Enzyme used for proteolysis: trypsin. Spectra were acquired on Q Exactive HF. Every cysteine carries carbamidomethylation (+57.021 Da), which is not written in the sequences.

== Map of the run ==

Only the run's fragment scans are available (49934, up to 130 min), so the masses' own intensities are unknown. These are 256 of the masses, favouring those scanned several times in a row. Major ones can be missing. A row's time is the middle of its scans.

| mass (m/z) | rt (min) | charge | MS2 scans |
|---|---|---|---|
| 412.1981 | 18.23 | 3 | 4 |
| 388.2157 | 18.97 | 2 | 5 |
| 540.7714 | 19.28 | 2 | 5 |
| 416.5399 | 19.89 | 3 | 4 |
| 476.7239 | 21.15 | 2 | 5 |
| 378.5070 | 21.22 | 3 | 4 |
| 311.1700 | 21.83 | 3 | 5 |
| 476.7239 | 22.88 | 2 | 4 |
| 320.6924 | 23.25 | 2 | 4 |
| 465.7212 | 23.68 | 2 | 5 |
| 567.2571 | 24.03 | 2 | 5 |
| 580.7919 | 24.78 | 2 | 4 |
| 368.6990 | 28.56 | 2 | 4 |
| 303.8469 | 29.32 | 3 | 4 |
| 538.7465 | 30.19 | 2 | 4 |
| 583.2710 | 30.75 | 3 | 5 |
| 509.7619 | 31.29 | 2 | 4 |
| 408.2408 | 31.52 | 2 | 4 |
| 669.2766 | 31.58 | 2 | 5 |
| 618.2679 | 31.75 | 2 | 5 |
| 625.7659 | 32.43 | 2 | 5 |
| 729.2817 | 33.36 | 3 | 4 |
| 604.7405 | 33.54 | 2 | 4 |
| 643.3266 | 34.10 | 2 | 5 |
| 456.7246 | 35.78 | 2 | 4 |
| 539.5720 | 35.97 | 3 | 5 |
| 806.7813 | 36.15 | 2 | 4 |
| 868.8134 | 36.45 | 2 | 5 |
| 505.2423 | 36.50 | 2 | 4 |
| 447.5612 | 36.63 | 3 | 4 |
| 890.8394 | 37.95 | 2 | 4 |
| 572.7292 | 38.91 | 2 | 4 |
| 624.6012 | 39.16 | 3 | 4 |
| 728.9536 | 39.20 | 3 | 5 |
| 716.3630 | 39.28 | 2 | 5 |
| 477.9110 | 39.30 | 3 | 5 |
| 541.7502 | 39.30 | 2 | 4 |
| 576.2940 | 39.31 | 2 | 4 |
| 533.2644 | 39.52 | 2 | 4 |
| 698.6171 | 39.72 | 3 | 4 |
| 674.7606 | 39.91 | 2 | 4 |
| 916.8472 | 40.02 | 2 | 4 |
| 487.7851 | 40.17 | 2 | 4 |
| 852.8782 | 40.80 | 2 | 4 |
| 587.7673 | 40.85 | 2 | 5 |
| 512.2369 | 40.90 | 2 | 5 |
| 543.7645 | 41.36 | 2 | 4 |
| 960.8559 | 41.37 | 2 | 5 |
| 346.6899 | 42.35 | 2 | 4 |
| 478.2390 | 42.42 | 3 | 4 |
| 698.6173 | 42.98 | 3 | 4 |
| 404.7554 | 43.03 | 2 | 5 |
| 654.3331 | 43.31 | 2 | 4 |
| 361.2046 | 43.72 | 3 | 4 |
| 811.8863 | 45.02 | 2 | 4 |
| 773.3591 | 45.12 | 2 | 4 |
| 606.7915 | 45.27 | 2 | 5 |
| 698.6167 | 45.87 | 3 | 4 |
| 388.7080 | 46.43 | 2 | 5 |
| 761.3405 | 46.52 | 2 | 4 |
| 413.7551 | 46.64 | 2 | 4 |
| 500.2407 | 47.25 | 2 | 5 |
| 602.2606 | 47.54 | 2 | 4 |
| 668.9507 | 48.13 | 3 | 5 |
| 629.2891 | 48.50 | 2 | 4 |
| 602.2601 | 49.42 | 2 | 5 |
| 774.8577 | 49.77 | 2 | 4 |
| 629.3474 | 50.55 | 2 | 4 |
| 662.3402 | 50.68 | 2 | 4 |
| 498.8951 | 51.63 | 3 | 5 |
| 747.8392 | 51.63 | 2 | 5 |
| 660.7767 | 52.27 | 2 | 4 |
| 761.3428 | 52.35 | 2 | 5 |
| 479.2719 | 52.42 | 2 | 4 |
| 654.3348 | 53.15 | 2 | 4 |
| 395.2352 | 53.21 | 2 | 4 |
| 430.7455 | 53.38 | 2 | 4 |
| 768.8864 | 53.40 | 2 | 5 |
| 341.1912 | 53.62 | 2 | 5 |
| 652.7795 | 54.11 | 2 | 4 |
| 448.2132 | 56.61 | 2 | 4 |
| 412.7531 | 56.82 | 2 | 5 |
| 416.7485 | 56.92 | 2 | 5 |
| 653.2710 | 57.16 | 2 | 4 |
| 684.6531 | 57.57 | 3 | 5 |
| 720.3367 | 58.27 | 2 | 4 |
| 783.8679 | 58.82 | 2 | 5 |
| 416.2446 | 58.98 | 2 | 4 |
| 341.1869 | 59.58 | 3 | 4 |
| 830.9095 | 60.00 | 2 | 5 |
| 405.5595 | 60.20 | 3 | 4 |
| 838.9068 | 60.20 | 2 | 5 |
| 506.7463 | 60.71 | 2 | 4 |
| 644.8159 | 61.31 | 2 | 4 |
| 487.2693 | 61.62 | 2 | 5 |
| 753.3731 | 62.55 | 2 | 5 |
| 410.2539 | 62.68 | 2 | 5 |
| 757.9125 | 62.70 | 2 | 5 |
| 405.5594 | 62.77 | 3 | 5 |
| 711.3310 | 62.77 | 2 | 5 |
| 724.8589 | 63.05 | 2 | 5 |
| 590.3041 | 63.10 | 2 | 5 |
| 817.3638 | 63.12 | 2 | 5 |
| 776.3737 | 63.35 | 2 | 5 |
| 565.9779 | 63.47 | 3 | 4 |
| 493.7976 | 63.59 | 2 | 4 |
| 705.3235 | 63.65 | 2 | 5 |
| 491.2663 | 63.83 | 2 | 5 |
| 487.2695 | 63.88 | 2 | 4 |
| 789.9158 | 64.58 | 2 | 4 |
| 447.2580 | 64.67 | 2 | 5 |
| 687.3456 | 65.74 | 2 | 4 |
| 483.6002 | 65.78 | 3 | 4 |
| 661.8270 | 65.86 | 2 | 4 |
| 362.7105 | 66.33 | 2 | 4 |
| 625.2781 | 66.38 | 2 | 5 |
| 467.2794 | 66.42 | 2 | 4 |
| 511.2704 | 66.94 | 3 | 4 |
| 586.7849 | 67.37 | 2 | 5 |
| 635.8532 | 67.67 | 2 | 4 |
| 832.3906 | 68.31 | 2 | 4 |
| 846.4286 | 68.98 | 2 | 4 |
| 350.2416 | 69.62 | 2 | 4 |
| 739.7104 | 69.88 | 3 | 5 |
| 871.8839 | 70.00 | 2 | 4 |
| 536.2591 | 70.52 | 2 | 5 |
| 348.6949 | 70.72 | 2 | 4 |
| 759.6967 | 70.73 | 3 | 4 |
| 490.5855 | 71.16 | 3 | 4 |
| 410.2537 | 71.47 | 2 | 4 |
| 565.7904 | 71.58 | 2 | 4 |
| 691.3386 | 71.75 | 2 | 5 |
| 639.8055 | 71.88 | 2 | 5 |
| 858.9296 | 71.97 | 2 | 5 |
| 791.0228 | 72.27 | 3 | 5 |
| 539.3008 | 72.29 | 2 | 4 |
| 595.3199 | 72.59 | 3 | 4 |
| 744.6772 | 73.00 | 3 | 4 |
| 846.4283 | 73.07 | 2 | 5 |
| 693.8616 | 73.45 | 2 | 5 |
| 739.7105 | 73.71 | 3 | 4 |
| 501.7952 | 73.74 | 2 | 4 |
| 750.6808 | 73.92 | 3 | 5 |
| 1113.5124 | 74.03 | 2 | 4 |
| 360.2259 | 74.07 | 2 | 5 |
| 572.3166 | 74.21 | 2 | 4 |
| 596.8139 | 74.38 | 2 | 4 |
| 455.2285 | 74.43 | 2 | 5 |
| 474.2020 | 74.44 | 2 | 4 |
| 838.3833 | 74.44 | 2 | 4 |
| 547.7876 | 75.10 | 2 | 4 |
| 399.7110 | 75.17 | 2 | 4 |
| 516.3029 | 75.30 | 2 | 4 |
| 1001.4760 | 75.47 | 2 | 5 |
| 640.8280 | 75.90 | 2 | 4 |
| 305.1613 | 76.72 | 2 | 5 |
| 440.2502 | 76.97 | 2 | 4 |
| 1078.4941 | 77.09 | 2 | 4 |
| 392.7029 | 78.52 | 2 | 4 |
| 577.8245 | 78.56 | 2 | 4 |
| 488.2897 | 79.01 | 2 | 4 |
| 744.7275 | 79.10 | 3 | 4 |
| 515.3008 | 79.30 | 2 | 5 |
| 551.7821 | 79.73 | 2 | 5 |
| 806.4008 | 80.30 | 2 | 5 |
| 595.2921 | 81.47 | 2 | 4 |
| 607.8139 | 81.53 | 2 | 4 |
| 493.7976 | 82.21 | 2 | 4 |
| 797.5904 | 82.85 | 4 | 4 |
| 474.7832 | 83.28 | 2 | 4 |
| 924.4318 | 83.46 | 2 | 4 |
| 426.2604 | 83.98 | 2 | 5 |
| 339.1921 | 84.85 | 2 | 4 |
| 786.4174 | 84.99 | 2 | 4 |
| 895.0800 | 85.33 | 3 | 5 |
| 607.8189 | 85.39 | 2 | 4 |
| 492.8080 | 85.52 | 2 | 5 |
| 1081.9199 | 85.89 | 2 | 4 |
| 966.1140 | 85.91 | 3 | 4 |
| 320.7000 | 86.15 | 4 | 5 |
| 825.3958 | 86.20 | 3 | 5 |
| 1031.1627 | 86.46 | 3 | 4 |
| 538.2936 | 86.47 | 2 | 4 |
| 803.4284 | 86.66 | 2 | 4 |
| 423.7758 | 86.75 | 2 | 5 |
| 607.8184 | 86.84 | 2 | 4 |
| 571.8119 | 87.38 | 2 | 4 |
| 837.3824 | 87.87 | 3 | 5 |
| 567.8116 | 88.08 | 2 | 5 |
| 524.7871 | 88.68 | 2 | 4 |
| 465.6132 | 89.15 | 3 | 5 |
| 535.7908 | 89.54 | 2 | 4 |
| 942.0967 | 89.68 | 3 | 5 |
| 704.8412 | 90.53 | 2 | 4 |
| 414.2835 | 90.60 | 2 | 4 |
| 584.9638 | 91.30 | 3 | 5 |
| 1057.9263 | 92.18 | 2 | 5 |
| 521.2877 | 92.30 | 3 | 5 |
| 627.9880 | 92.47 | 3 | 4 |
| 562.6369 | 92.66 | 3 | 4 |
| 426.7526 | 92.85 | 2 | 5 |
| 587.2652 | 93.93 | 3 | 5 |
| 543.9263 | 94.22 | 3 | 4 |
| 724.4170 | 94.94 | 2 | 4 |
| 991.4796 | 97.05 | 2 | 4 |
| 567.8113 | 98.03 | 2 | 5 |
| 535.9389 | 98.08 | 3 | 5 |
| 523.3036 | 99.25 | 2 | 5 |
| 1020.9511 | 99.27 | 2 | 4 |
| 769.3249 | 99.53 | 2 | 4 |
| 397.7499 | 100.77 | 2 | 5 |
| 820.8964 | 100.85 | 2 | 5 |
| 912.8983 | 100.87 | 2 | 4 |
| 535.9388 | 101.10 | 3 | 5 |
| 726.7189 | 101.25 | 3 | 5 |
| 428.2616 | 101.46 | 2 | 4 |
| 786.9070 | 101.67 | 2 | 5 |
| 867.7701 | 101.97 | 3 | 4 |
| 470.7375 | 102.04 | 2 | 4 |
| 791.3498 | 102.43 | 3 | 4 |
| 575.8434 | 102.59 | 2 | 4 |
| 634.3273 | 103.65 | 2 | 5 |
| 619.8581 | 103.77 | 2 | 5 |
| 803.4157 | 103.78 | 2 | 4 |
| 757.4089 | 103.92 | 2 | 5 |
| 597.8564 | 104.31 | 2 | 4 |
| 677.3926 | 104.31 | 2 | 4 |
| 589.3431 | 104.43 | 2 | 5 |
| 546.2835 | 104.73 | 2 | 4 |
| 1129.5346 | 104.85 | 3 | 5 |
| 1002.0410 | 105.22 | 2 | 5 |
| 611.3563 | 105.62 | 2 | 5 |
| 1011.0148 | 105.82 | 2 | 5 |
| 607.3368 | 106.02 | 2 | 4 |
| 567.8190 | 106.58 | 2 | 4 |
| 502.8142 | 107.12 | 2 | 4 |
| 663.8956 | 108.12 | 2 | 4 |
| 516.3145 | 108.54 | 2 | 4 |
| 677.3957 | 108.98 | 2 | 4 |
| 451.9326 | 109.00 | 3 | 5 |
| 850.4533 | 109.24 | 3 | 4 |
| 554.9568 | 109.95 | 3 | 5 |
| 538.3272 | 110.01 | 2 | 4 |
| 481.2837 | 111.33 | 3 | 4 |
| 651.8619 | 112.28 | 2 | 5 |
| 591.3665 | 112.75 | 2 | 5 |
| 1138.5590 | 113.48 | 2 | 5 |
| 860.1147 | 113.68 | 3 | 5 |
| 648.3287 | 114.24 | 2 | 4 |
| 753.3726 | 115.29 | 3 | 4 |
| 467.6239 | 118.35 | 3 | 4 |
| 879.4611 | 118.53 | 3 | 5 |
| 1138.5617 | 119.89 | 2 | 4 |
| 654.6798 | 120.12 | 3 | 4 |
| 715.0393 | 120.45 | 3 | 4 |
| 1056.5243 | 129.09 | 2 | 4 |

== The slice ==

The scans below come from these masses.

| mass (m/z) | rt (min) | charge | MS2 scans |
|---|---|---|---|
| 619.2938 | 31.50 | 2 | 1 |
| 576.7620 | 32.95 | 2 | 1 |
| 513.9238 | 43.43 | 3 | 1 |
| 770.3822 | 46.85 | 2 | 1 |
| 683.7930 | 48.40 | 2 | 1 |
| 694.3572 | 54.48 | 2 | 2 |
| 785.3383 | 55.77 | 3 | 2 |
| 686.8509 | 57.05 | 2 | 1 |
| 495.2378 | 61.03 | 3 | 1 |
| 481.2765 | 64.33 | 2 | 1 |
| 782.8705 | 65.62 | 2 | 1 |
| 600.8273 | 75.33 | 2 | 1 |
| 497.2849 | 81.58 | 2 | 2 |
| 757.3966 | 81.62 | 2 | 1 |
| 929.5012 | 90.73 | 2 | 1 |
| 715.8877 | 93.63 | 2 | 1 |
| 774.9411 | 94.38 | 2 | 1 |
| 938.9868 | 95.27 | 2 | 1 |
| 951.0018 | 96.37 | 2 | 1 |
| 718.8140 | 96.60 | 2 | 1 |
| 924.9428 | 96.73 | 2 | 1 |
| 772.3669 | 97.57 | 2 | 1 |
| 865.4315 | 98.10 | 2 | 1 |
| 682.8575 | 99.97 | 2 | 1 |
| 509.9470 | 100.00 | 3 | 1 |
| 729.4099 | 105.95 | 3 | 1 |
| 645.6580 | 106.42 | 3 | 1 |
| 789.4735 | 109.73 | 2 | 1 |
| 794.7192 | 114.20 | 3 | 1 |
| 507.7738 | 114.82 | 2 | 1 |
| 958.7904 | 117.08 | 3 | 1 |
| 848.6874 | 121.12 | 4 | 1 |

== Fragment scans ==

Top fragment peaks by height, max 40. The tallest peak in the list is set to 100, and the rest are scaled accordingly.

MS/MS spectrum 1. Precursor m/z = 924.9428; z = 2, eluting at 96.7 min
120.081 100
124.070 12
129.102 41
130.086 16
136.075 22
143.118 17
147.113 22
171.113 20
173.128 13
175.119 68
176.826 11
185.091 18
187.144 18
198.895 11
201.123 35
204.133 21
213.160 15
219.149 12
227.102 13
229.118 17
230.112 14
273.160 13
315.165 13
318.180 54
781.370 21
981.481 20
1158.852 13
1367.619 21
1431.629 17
Fragment annotation:
- immonium F, 120.08
- y1-H2O, 129.10
- y1-NH3, 130.09
- immonium Y, 136.08
- a2, 143.12
- y1, 147.11
- b2, 171.11
- int VT-CO, 173.13
- int VT, 201.12
- y2, 204.13
- int VE, 229.12
- y3-H2O, 315.17
- b3, 318.18
- y7, 781.37
- y9, 981.48
- y13, 1431.63
Peptide: IGFVTDM(+15.99)SSLYADVEGK picked at isotope +1
Confidence in the match: 90%
Runners-up: none found

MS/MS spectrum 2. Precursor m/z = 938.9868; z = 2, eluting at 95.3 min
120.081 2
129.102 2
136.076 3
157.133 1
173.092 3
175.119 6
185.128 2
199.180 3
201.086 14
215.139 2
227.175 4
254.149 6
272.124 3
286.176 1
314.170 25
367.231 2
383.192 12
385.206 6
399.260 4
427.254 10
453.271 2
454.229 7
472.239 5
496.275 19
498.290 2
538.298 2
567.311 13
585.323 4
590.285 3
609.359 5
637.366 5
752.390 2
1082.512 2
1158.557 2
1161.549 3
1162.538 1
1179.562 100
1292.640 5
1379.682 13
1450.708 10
Fragment annotation:
- immonium Y, 136.08
- int IA-CO, 157.13
- a2, 173.09
- y1, 175.12
- int IA, 185.13
- int II-CO, 199.18
- b2, 201.09
- int II, 227.18
- a3, 286.18
- b3, 314.17
- int SIPS, 385.21
- a4, 399.26
- b4, 427.25
- b5, 498.29
- y4, 538.30
- b6-H2O, 567.31
- b6, 585.32
- y10 2+, 590.29
- y5, 637.37
- y6, 752.39
- y9, 1082.51
- y10-H2O, 1161.55
- y10-NH3, 1162.54
- y10, 1179.56
- y11, 1292.64
- y12, 1379.68
- y13, 1450.71
Peptide: AEIIASIPSNEDVSLYR
Confidence in the match: 99%
Runners-up: none found

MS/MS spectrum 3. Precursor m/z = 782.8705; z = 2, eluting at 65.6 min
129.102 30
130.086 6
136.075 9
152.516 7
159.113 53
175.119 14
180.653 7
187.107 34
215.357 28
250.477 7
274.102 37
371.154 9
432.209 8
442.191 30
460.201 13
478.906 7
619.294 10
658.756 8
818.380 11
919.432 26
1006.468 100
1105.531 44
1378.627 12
Fragment annotation:
- y1-H2O, 129.10
- y1-NH3, 130.09
- a2, 159.11
- b2, 187.11
- int SDA, 274.10
- b4-H2O, 371.15
- a5, 432.21
- b5-H2O, 442.19
- b5, 460.20
- y5, 619.29
- b9, 818.38
- y8, 919.43
- y9, 1006.47
- y10, 1105.53
- y13, 1378.63
Peptide: SVSDAVSTAQDDLEK
Confidence in the match: 90%
Runners-up: none found

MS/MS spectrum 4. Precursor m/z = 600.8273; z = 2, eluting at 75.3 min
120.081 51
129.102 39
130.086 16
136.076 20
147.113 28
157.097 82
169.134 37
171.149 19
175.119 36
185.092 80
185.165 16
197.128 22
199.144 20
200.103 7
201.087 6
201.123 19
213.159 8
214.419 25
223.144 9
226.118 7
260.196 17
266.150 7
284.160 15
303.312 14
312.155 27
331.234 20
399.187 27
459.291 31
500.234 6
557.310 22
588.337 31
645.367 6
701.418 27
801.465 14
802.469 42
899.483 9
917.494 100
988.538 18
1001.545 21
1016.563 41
Fragment annotation:
- y1-H2O, 129.10
- y1-NH3, 130.09
- y1, 147.11
- a2, 157.10
- int PV-CO, 169.13
- b2, 185.09
- int PV, 197.13
- int GAA, 200.10
- y2, 260.20
- b3-H2O, 266.15
- b3, 284.16
- int PVD, 312.16
- y3, 331.23
- b4, 399.19
- y5, 459.29
- b5, 500.23
- y11 2+, 557.31
- y6, 588.34
- y7, 701.42
- y8, 802.47
- y9-H2O, 899.48
- y9, 917.49
- y10, 1016.56
Peptide: SPVDTIEGAALK
Confidence in the match: 99%
Runners-up: none found

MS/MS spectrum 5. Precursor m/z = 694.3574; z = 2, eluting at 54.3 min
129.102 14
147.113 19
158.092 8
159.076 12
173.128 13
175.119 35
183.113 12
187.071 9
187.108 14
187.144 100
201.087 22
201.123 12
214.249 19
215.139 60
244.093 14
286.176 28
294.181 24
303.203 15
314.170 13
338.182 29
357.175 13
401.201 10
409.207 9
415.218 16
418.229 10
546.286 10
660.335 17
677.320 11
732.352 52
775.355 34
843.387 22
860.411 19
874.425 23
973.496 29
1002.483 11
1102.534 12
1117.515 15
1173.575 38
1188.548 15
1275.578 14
Fragment annotation:
- y1-H2O, 129.10
- y1, 147.11
- int GE-CO, 159.08
- int GE, 187.07
- a2, 187.14
- int AE, 201.09
- b2, 215.14
- int QD, 244.09
- b3, 286.18
- y3, 303.20
- int LAE, 314.17
- y4-NH3, 401.20
- b4, 415.22
- y4, 418.23
- y5, 546.29
- y7, 732.35
- y8-NH3, 843.39
- y8, 860.41
- y9, 973.50
- y10, 1102.53
- y11, 1173.58
Peptide: TLAELQGEQDGVK
Confidence in the match: 99%
Runners-up: none found

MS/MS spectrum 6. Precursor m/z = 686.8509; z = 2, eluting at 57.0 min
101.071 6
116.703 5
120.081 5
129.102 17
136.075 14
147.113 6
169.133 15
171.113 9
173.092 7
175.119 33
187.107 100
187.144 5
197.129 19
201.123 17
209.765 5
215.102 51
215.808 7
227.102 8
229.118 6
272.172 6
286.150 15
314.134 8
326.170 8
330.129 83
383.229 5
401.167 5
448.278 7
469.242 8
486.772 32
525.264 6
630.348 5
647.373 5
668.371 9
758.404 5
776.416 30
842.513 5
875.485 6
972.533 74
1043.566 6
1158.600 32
Fragment annotation:
- immonium Q, 101.07
- y1-H2O, 129.10
- y1, 147.11
- int PV-CO, 169.13
- a2, 187.11
- int PV, 197.13
- int SL, 201.12
- b2, 215.10
- int VE, 229.12
- int PVE, 326.17
- b3, 330.13
- b4, 401.17
- y4, 448.28
- y9 2+, 486.77
- int PVEQA, 525.26
- y6-NH3, 630.35
- y6, 647.37
- y7-H2O, 758.40
- y7, 776.42
- y8, 875.49
- y9, 972.53
- y10, 1043.57
- y11, 1158.60
Peptide: DVDAPVEQASLTK
Confidence in the match: 99%
Runners-up: none found

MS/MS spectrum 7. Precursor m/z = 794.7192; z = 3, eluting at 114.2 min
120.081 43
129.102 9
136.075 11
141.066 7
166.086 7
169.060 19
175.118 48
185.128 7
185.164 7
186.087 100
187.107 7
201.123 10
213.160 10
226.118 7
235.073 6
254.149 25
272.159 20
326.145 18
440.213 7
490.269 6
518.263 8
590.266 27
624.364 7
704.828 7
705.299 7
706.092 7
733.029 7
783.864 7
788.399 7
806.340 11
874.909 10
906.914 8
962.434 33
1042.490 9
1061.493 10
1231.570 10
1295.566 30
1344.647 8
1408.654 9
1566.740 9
Fragment annotation:
- immonium Y, 136.08
- b2-NH3, 169.06
- y1, 175.12
- int AI, 185.13
- int IV-CO, 185.16
- b2, 186.09
- int IS, 201.12
- int IV, 213.16
- int M(+15.99)S, 235.07
- int ISA-H2O, 254.15
- int ISA, 272.16
- b5-NH3, 440.21
- y4, 590.27
- y12 2+, 704.83
- y5, 705.30
- y14 2+, 783.86
- y6, 806.34
- y16-CH4SO 2+, 874.91
- y16 2+, 906.91
- y8, 962.43
- y19 2+, 1042.49
- y9, 1061.49
- y11-CH4SO, 1231.57
- y11, 1295.57
- y12-CH4SO, 1344.65
- y12, 1408.65
Peptide: ANISAIVM(+15.99)SAISM(+15.99)VGVTDHYDR
Confidence in the match: 99%
Runners-up: none found

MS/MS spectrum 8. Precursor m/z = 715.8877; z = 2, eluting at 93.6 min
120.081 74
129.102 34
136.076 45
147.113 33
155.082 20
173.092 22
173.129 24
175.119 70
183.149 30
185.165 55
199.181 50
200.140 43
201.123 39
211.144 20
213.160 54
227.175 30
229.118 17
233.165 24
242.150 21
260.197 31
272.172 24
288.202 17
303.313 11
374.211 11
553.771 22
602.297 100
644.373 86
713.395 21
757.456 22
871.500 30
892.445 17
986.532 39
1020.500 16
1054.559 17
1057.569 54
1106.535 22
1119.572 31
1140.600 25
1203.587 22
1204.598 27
Fragment annotation:
- y1, 175.12
- a2, 199.18
- b2, 227.18
- y2, 288.20
- b3, 374.21
- y6, 644.37
- y7, 757.46
- y8, 871.50
- y9, 986.53
- y10, 1057.57
- y11-CH4SO, 1140.60
- y11, 1204.60
Peptide: LLM(+15.99)ADNIGEAVLR
Confidence in the match: 99%
Runners-up: none found

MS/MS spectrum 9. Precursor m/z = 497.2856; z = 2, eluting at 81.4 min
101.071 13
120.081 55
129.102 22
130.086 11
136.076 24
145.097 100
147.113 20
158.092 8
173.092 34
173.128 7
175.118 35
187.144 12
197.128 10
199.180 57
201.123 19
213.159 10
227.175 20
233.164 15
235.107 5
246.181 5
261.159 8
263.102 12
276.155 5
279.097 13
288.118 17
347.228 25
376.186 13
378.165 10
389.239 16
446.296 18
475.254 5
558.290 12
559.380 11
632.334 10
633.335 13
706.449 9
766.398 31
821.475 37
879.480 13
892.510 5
Fragment annotation:
- immonium F, 120.08
- y1-H2O, 129.10
- y1-NH3, 130.09
- a2, 145.10
- y1, 147.11
- b2, 173.09
- int VT-CO, 173.13
- int VT, 201.12
- int LV, 213.16
- int FL-CO, 233.16
- int DF-CO, 235.11
- y2, 246.18
- int FL, 261.16
- int DF, 263.10
- b3, 288.12
- y3, 347.23
- int DFL, 376.19
- y4, 446.30
- int DFLV, 475.25
- y5, 559.38
- y6, 706.45
- y7, 821.48
- y8, 892.51
Peptide: TADFLVTVK
Confidence in the match: 99%
Runners-up: none found

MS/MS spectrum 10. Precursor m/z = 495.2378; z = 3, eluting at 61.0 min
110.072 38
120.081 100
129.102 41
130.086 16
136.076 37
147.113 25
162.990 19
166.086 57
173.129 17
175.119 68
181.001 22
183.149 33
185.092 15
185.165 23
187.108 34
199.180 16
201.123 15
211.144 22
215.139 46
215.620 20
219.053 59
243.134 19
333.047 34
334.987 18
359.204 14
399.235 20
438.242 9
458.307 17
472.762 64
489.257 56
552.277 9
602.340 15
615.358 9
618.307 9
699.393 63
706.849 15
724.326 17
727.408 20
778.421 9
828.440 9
Fragment annotation:
- immonium H, 110.07
- y1, 175.12
- a2, 215.14
- b2, 243.13
- y4, 489.26
- y5, 602.34
- y6, 699.39
- y7, 828.44
Peptide: LEM(+15.99)EHEPIAGWR
Confidence in the match: 99%
Runners-up: none found

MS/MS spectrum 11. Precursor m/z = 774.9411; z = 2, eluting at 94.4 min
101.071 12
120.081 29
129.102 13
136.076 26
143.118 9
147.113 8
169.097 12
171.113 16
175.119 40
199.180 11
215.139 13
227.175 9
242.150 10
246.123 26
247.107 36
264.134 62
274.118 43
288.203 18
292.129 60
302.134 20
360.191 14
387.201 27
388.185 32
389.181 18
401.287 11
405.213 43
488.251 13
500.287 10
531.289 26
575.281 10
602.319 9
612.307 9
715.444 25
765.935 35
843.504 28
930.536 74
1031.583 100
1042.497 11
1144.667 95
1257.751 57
Fragment annotation:
- a1, 101.07
- immonium Y, 136.08
- y1, 175.12
- int IL-CO, 199.18
- int LT, 215.14
- int IL, 227.18
- a2, 264.13
- b2-H2O, 274.12
- y2, 288.20
- b2, 292.13
- b3-H2O, 387.20
- b3-NH3, 388.19
- y3, 401.29
- b3, 405.21
- b4-H2O, 500.29
- b5-NH3, 602.32
- y6, 715.44
- parent-H2O 2+, 765.94
- y7, 843.50
- y8, 930.54
- y9, 1031.58
- y10, 1144.67
- y11, 1257.75
Peptide: QYILTSQNSLIIR
Confidence in the match: 99%
Runners-up: none found

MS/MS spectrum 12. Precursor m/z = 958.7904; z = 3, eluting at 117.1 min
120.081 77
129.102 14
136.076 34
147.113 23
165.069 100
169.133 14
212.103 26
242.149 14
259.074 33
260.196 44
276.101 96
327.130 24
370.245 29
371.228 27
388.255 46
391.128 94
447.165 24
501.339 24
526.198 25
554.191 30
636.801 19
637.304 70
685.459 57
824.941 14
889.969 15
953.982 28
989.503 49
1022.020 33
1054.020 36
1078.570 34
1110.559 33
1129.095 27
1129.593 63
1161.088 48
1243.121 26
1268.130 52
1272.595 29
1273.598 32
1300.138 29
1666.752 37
Fragment annotation:
- y1-H2O, 129.10
- immonium Y, 136.08
- y1, 147.11
- b2-CH4SO, 212.10
- int IQ, 242.15
- b2-NH3, 259.07
- y2, 260.20
- b2, 276.10
- b3-CH4SO, 327.13
- y3-H2O, 370.25
- y3-NH3, 371.23
- y3, 388.26
- b3, 391.13
- y4, 501.34
- a4, 526.20
- b4, 554.19
- y6, 685.46
- y14 2+, 824.94
- y16 2+, 953.98
- y17 2+, 989.50
- y18 2+, 1054.02
- y19 2+, 1110.56
- y20 2+, 1161.09
- y22 2+, 1300.14
Peptide: M(+15.99)QDYTLEAEEGRDMM(+31.99)LLDALIQLK
Confidence in the match: 55%
Runners-up: M(+15.99)QDYTLEAEEGRDM(+31.99)MLLDALIQLK, probability 30%

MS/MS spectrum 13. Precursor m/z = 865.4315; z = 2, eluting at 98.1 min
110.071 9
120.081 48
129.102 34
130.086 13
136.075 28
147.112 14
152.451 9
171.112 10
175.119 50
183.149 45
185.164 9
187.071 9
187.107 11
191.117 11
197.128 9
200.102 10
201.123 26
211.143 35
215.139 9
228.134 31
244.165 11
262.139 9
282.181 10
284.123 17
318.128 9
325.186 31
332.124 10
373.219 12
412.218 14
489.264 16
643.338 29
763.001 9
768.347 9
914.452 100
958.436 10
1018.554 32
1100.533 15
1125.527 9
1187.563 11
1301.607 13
Fragment annotation:
- immonium F, 120.08
- y1-H2O, 129.10
- y1-NH3, 130.09
- y1, 147.11
- a2, 191.12
- y2, 262.14
- int APL, 282.18
- int PLN, 325.19
- int PLNS, 412.22
- y4, 489.26
- y8, 914.45
- y9, 1100.53
- y10, 1187.56
- y11, 1301.61
Peptide: FAPLNSWPDNVNIDK
Confidence in the match: 99%
Runners-up: none found

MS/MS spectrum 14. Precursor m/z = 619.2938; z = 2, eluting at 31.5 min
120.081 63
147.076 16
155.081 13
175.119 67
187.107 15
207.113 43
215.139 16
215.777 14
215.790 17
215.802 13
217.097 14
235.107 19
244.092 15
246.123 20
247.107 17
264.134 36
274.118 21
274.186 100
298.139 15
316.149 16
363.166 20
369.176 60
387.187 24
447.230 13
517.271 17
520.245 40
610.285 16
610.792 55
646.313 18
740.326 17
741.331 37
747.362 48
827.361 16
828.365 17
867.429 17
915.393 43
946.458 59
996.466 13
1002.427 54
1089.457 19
Fragment annotation:
- y1, 175.12
- a2, 264.13
- b2-H2O, 274.12
- y2, 274.19
- b3, 363.17
- y4, 517.27
- parent-H2O 2+, 610.29
- y5, 646.31
- y6, 747.36
- y8, 946.46
Peptide: QYAQTEQDVR
Confidence in the match: 99%
Runners-up: none found

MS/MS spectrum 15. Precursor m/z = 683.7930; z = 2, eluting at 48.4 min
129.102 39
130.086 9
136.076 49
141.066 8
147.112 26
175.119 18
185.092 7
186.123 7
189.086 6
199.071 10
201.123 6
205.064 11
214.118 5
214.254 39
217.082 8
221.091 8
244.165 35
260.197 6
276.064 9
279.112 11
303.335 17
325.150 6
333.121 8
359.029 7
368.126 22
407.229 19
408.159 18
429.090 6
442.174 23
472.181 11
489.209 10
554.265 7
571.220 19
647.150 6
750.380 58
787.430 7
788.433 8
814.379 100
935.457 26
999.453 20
Fragment annotation:
- y1-H2O, 129.10
- y1-NH3, 130.09
- immonium Y, 136.08
- y1, 147.11
- int GM(+15.99), 205.06
- b2, 221.09
- y2, 244.17
- int M(+15.99)GQ, 333.12
- b3, 368.13
- y3, 407.23
- int PYM(+15.99), 408.16
- b5-CH4SO, 489.21
- y4, 554.27
- int PYM(+15.99)Y, 571.22
- y6-CH4SO, 750.38
- y6, 814.38
- y8-CH4SO, 935.46
- y8, 999.45
Peptide: YGM(+15.99)GQPYM(+15.99)YPK
Confidence in the match: 98%
Runners-up: none found

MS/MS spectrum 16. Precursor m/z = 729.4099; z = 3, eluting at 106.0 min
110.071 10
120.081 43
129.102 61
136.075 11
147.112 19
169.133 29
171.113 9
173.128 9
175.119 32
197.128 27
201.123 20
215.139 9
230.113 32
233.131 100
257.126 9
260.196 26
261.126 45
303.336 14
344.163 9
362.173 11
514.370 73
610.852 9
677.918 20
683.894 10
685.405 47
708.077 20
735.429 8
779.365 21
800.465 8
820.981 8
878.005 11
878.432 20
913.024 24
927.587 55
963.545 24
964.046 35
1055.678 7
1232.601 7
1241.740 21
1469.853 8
Fragment annotation:
- y1-H2O, 129.10
- y1, 147.11
- b2-CH4SO, 197.13
- a2, 233.13
- int ANA, 257.13
- y2, 260.20
- b2, 261.13
- b3-H2O, 344.16
- b3, 362.17
- y13 2+, 677.92
- parent-CH4SO 3+, 708.08
- y14 2+, 735.43
- y18 2+, 913.02
- y9, 927.59
- y19 2+, 963.55
- y19 2+ iso1, 964.05
- y10, 1055.68
- y12, 1241.74
- y14, 1469.85
Peptide: M(+15.99)LTANAVDLGEKPSVLSAILK
Confidence in the match: 90%
Runners-up: none found

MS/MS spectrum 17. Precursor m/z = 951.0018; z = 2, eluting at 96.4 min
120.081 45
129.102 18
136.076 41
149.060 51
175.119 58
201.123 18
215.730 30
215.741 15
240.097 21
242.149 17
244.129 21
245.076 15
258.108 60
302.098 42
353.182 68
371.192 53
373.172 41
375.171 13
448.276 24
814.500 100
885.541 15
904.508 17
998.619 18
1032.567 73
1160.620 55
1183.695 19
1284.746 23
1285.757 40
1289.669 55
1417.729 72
Fragment annotation:
- y1, 175.12
- b2-H2O, 240.10
- int QL, 242.15
- b2, 258.11
- b3-H2O, 353.18
- b3, 371.19
- y8, 904.51
- y10, 1032.57
- y11, 1160.62
- y12, 1289.67
- y13, 1417.73
Peptide: EQLLQEQGATTLTEALR
Confidence in the match: 99%
Runners-up: none found

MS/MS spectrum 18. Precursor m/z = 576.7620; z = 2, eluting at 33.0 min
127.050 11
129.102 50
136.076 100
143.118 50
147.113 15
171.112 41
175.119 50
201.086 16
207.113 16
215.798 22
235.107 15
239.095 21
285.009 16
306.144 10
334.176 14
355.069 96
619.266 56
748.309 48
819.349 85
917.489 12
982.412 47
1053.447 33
Fragment annotation:
- immonium Y, 136.08
- a2, 143.12
- b2, 171.11
- y1, 175.12
- int AE, 201.09
- int AY-CO, 207.11
- int AY, 235.11
- int AYA, 306.14
- b3, 334.18
- y5, 619.27
- y6, 748.31
- y7, 819.35
- y8, 982.41
- y9, 1053.45
Peptide: VAYAEGEEER
Confidence in the match: 99%
Runners-up: none found

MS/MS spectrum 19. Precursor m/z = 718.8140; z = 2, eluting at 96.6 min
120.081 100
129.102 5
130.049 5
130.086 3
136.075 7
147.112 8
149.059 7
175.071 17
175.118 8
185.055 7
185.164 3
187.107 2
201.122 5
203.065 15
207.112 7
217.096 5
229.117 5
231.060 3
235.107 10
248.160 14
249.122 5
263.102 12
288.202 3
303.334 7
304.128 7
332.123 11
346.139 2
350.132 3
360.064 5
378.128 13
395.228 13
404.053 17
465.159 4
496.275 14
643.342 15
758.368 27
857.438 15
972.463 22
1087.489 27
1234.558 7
Fragment annotation:
- immonium F, 120.08
- y1-H2O, 129.10
- y1-NH3, 130.09
- y1, 147.11
- a2, 175.07
- b2-H2O, 185.06
- b2, 203.07
- int SF-CO, 207.11
- int SF-H2O, 217.10
- int DD, 231.06
- int SF, 235.11
- y2, 248.16
- int FT, 249.12
- int FD, 263.10
- b3-H2O, 332.12
- b3, 350.13
- int FDD, 378.13
- y3, 395.23
- b4, 465.16
- y4, 496.28
- y5, 643.34
- y6, 758.37
- y7, 857.44
- y8, 972.46
- y9, 1087.49
- y10, 1234.56
Peptide: DSFDDVDFTFTK
Confidence in the match: 99%
Runners-up: none found

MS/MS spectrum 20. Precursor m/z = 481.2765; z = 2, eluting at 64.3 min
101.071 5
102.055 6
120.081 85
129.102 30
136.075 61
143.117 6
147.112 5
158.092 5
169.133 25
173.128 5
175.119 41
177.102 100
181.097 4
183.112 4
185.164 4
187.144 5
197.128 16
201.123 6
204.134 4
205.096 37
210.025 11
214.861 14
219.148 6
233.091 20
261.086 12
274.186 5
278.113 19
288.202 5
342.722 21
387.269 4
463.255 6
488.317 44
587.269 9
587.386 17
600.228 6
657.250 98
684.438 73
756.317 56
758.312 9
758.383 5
Fragment annotation:
- immonium Y, 136.08
- y1-NH3, 158.09
- y1, 175.12
- b2-NH3, 261.09
- y2, 274.19
- b2, 278.11
- y6 2+, 342.72
- y3, 387.27
- y4, 488.32
- y5, 587.39
- y6, 684.44
Peptide: YNPVTIVR
Confidence in the match: 99%
Runners-up: none found

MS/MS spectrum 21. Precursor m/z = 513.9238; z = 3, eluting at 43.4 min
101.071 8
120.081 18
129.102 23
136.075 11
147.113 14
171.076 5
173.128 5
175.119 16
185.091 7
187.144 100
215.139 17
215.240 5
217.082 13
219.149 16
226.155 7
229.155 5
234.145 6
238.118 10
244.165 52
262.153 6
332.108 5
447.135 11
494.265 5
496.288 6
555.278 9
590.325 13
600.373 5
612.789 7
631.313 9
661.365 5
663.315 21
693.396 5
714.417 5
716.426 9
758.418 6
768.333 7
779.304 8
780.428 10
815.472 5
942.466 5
Fragment annotation:
- y1-H2O, 129.10
- y1, 147.11
- a2, 187.14
- b2, 215.14
- y2, 234.15
- int TDD, 332.11
- int TDDD, 447.14
- y4, 494.27
- y10 2+, 555.28
- y11 2+, 612.79
- y12-CH4SO 2+, 631.31
- y12 2+, 663.32
- y6, 693.40
- y7-CH4SO, 716.43
- y7, 780.43
Peptide: TITDDDVSAKM(+15.99)LSK
Confidence in the match: 99%
Runners-up: none found

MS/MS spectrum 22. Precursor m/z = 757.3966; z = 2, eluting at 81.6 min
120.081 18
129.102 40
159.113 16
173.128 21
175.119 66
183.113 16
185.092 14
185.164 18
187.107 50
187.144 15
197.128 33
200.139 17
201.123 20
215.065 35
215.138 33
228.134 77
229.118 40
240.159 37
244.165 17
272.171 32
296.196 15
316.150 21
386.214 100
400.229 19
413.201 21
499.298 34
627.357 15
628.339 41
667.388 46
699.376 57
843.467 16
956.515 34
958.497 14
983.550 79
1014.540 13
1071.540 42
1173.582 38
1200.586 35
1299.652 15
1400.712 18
Fragment annotation:
- y1, 175.12
- a2, 187.14
- b2-H2O, 197.13
- b2, 215.14
- b3-H2O, 296.20
- int DSL, 316.15
- y3, 386.21
- y4, 499.30
- y5, 627.36
- y8, 956.52
- y9, 1071.54
- y10, 1200.59
- y11, 1299.65
- y12, 1400.71
Peptide: ITVEDSLEQIPNR
Confidence in the match: 99%
Runners-up: none found

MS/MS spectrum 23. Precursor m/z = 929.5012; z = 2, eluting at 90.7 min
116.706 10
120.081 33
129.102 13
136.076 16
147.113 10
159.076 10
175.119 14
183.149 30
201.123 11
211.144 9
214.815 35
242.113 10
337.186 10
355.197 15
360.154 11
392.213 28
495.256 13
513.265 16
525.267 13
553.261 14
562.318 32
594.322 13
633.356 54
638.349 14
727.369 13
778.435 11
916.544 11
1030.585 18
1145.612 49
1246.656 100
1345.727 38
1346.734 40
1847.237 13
Fragment annotation:
- y1-H2O, 129.10
- y1, 147.11
- b2, 159.08
- int PI-CO, 183.15
- int VT, 201.12
- int PI, 211.14
- int SGP, 242.11
- int SGPI, 355.20
- y4, 392.21
- b6-H2O, 495.26
- b6, 513.27
- y6, 562.32
- b7-H2O, 594.32
- y7, 633.36
- y16 2+, 778.44
- y10, 916.54
- y11, 1030.59
- y12, 1145.61
- y13, 1246.66
- y14, 1345.73
- y14 iso1, 1346.73
Peptide: GTSGPIVTN(+0.98)NLAVAGLSTGK
Confidence in the match: 95%
Runners-up: none found

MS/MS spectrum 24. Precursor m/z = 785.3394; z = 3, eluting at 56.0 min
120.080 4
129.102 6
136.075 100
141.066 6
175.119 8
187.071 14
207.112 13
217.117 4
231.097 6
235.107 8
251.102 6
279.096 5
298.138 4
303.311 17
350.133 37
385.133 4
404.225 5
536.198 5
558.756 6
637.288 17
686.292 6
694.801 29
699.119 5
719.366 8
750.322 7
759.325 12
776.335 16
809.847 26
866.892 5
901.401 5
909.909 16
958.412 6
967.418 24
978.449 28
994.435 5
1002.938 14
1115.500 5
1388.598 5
Fragment annotation:
- immonium Y, 136.08
- y1, 175.12
- b2, 187.07
- int YA-CO, 207.11
- int TE, 231.10
- int YA, 235.11
- int DY-CO, 251.10
- int DY, 279.10
- b3, 350.13
- y4, 404.23
- b5, 536.20
- y13 2+, 637.29
- y14-NH3 2+, 686.29
- y14 2+, 694.80
- y7, 719.37
- y15-H2O 2+, 750.32
- y15 2+, 759.33
- y16 2+, 809.85
- y18-NH3 2+, 901.40
- y18 2+, 909.91
- y19-H2O 2+, 958.41
- y19 2+, 967.42
- y10, 978.45
- y20-NH3 2+, 994.44
- y20 2+, 1002.94
- y11, 1115.50
- y14, 1388.60
Peptide: ADYADSLTEN(+0.98)GTHGSDSVESAAR
Confidence in the match: 98%
Runners-up: none found

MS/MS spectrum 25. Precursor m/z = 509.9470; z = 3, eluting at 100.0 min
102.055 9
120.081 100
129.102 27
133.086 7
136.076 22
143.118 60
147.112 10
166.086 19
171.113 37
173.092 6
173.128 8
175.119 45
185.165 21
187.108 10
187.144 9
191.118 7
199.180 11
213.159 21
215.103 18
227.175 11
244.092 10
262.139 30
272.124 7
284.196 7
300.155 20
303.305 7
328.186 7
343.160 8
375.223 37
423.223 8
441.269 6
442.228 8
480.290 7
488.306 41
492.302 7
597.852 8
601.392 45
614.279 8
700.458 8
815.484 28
Fragment annotation:
- immonium E, 102.06
- y1-H2O, 129.10
- a2, 143.12
- y1, 147.11
- b2, 171.11
- int VL-CO, 185.17
- int DV-CO, 187.11
- int LL-CO, 199.18
- int VL, 213.16
- int DV, 215.10
- int LL, 227.18
- int AGD, 244.09
- y2, 262.14
- int EAA, 272.12
- b3, 300.16
- int DVL, 328.19
- int AGDV, 343.16
- y3, 375.22
- int DVLL, 441.27
- b5, 442.23
- y4, 488.31
- y5, 601.39
- b7, 614.28
- y6, 700.46
- y7, 815.48
Peptide: AVEAAGDVDVLLLDK
Confidence in the match: 99%
Runners-up: none found

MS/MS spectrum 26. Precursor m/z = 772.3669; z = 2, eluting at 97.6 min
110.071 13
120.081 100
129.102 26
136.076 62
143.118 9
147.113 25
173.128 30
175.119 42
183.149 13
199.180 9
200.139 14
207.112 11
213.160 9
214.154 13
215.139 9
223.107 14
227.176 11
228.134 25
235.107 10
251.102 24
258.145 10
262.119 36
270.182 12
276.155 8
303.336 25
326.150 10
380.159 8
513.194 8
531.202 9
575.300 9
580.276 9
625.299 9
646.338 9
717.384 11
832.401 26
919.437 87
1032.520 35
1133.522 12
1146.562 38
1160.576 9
Fragment annotation:
- immonium F, 120.08
- y1-H2O, 129.10
- immonium Y, 136.08
- y1, 147.11
- int NL-CO, 200.14
- int SF-CO, 207.11
- a2, 223.11
- int NL, 228.13
- int SF, 235.11
- b2, 251.10
- y2-H2O, 258.15
- int FN, 262.12
- y2, 276.16
- b3-H2O, 380.16
- y5, 575.30
- b5, 625.30
- y6, 646.34
- y7, 717.38
- y8, 832.40
- y9, 919.44
- y10, 1032.52
- y11, 1146.56
Peptide: YSFNLSDAADAIEK
Confidence in the match: 99%
Runners-up: none found

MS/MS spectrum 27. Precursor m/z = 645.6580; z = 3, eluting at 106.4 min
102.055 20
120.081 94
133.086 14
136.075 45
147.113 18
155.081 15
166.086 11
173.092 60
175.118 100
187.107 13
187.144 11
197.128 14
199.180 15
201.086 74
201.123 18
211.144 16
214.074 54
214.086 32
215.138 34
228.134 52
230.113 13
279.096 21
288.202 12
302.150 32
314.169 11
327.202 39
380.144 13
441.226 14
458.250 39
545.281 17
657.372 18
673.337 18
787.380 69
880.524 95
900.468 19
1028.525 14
Fragment annotation:
- immonium E, 102.06
- immonium Y, 136.08
- a2, 173.09
- y1, 175.12
- int LT-CO, 187.14
- int LT-H2O, 197.13
- b2, 201.09
- int LS, 201.12
- int LT, 215.14
- int LN, 228.13
- int TQ, 230.11
- b3, 314.17
- int SEY, 380.14
- y3-NH3, 441.23
- y3, 458.25
- y4, 545.28
- y5, 673.34
- y6, 787.38
- y7, 900.47
- y8, 1028.53
Peptide: AELSEYLTQLNQSPWR
Confidence in the match: 99%
Runners-up: none found

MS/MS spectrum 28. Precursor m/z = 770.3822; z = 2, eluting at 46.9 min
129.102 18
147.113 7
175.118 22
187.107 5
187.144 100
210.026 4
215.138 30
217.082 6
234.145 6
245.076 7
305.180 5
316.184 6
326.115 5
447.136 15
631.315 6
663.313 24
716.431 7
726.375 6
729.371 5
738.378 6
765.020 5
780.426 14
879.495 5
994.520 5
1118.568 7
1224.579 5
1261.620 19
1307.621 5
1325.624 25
The same neutral mass as scan 21, at another charge, but 3 min later. The peaks in common include scan 21's b2, y1, y2, y7 and y12 2+.
Fragment annotation:
- y1-H2O, 129.10
- y1, 147.11
- int VS, 187.11
- a2, 187.14
- b2, 215.14
- int TD, 217.08
- y2, 234.15
- b3, 316.18
- int TDDD, 447.14
- y12-CH4SO 2+, 631.32
- y12 2+, 663.31
- y7-CH4SO, 716.43
- parent-CH4SO 2+, 738.38
- y7, 780.43
- y8, 879.50
- y9, 994.52
- y11, 1224.58
- y12-CH4SO, 1261.62
- y12-H2O, 1307.62
- y12, 1325.62
Peptide: TITDDDVSAKM(+15.99)LSK
Confidence in the match: 99%
Runners-up: none found

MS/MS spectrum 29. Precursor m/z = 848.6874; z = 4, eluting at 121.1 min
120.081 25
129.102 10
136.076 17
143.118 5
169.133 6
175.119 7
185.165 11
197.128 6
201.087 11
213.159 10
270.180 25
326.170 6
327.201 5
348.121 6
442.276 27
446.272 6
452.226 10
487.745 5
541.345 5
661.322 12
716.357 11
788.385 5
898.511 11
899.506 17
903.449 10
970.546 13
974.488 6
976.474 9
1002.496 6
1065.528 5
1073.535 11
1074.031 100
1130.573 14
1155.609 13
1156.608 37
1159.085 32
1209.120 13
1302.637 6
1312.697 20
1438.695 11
Fragment annotation:
- immonium F, 120.08
- int PV-CO, 169.13
- y1, 175.12
- int PV, 197.13
- b2, 201.09
- int VGI, 270.18
- int PVE, 326.17
- b3, 348.12
- y4, 446.27
- b6, 661.32
- y20 3+, 716.36
- y15 2+, 788.39
- b8, 903.45
- b9, 974.49
- y10, 1002.50
- y20-NH3 2+, 1065.53
- y20 2+, 1074.03
- b11, 1130.57
- b21 2+, 1159.09
- y14, 1438.70
Peptide: AEM(+15.99)SLLLEAVGIPVEVFHHEVAGAGQNEIGTR picked at isotope +2
Confidence in the match: 90%
Runners-up: none found

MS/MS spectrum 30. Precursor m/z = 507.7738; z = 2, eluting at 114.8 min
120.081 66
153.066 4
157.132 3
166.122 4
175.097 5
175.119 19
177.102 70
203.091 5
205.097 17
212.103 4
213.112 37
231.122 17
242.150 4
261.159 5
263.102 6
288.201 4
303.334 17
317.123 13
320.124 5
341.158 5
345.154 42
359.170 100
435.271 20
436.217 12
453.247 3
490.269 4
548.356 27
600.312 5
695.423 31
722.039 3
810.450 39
Fragment annotation:
- immonium F, 120.08
- y1, 175.12
- a2, 177.10
- b2, 205.10
- int FL, 261.16
- int FD, 263.10
- y2, 288.20
- b3, 320.12
- y3, 435.27
- y4, 548.36
- y5, 695.42
- y6, 810.45
Peptide: GFDFLFLR
Confidence in the match: 99%
Runners-up: none found

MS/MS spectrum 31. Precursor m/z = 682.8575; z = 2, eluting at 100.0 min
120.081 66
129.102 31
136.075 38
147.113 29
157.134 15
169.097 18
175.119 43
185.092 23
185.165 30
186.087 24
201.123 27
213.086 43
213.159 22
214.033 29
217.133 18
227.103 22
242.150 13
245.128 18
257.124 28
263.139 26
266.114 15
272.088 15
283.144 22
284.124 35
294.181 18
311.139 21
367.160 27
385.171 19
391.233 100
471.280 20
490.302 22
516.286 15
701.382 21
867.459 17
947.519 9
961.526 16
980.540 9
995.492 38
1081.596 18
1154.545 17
Fragment annotation:
- immonium F, 120.08
- y1-H2O, 129.10
- immonium Y, 136.08
- y1, 147.11
- int PA, 169.10
- a2, 185.09
- b2, 213.09
- int PF-CO, 217.13
- int PF, 245.13
- int YV, 263.14
- b3-H2O, 266.11
- b3, 284.12
- y2, 294.18
- b4-H2O, 367.16
- b4, 385.17
- y3, 391.23
- y4, 490.30
- y7, 867.46
- y8, 980.54
- y9, 1081.60
Peptide: DPATLDYVVPFK
Confidence in the match: 99%
Runners-up: none found

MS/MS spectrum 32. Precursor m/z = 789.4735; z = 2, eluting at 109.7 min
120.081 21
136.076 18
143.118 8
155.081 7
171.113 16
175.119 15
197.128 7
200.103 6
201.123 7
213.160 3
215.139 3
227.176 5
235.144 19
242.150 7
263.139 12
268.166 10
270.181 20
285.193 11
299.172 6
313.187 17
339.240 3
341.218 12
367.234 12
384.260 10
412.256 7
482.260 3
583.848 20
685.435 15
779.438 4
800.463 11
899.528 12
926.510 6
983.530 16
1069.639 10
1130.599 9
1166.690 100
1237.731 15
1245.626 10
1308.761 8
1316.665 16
Fragment annotation:
- a2, 143.12
- int PG, 155.08
- b2, 171.11
- y1, 175.12
- int LV, 213.16
- int VAA, 242.15
- int PGL, 268.17
- b3, 270.18
- b4, 341.22
- int PGLV, 367.23
- a5, 384.26
- b5, 412.26
- int PGLVD, 482.26
- y11 2+, 583.85
- y6, 685.44
- y7, 800.46
- y8, 899.53
- y10, 1069.64
- y11, 1166.69
- y12, 1237.73
- y13, 1308.76
Peptide: GLVAAPGLVDLNVALR
Confidence in the match: 99%
Runners-up: none found

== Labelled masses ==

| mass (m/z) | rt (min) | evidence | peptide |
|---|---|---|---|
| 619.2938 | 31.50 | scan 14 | QYAQTEQDVR |
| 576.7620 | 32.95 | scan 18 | VAYAEGEEER |
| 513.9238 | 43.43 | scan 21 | TITDDDVSAKM(+15.99)LSK |
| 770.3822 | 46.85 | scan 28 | TITDDDVSAKM(+15.99)LSK |
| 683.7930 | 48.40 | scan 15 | YGM(+15.99)GQPYM(+15.99)YPK |
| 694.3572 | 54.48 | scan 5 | TLAELQGEQDGVK |
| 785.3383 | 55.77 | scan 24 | ADYADSLTEN(+0.98)GTHGSDSVESAAR |
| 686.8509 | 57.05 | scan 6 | DVDAPVEQASLTK |
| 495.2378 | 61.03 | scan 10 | LEM(+15.99)EHEPIAGWR |
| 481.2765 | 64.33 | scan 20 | YNPVTIVR |
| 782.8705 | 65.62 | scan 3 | SVSDAVSTAQDDLEK |
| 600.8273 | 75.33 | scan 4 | SPVDTIEGAALK |
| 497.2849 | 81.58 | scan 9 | TADFLVTVK |
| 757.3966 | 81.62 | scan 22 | ITVEDSLEQIPNR |
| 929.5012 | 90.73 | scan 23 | GTSGPIVTN(+0.98)NLAVAGLSTGK |
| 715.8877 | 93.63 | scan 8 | LLM(+15.99)ADNIGEAVLR |
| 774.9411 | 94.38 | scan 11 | QYILTSQNSLIIR |
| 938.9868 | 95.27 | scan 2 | AEIIASIPSNEDVSLYR |
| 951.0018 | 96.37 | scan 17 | EQLLQEQGATTLTEALR |
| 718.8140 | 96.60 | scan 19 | DSFDDVDFTFTK |
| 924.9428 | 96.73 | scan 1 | IGFVTDM(+15.99)SSLYADVEGK picked at isotope +1 |
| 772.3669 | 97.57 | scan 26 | YSFNLSDAADAIEK |
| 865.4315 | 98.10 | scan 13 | FAPLNSWPDNVNIDK |
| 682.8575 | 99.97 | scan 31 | DPATLDYVVPFK |
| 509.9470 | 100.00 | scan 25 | AVEAAGDVDVLLLDK |
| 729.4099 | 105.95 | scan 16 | M(+15.99)LTANAVDLGEKPSVLSAILK |
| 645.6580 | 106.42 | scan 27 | AELSEYLTQLNQSPWR |
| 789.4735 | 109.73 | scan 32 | GLVAAPGLVDLNVALR |
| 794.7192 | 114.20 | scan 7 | ANISAIVM(+15.99)SAISM(+15.99)VGVTDHYDR |
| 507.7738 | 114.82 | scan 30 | GFDFLFLR |
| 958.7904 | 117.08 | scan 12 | M(+15.99)QDYTLEAEEGRDMM(+31.99)LLDALIQLK (site uncertain) |
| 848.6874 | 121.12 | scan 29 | AEM(+15.99)SLLLEAVGIPVEVFHHEVAGAGQNEIGTR picked at isotope +2 |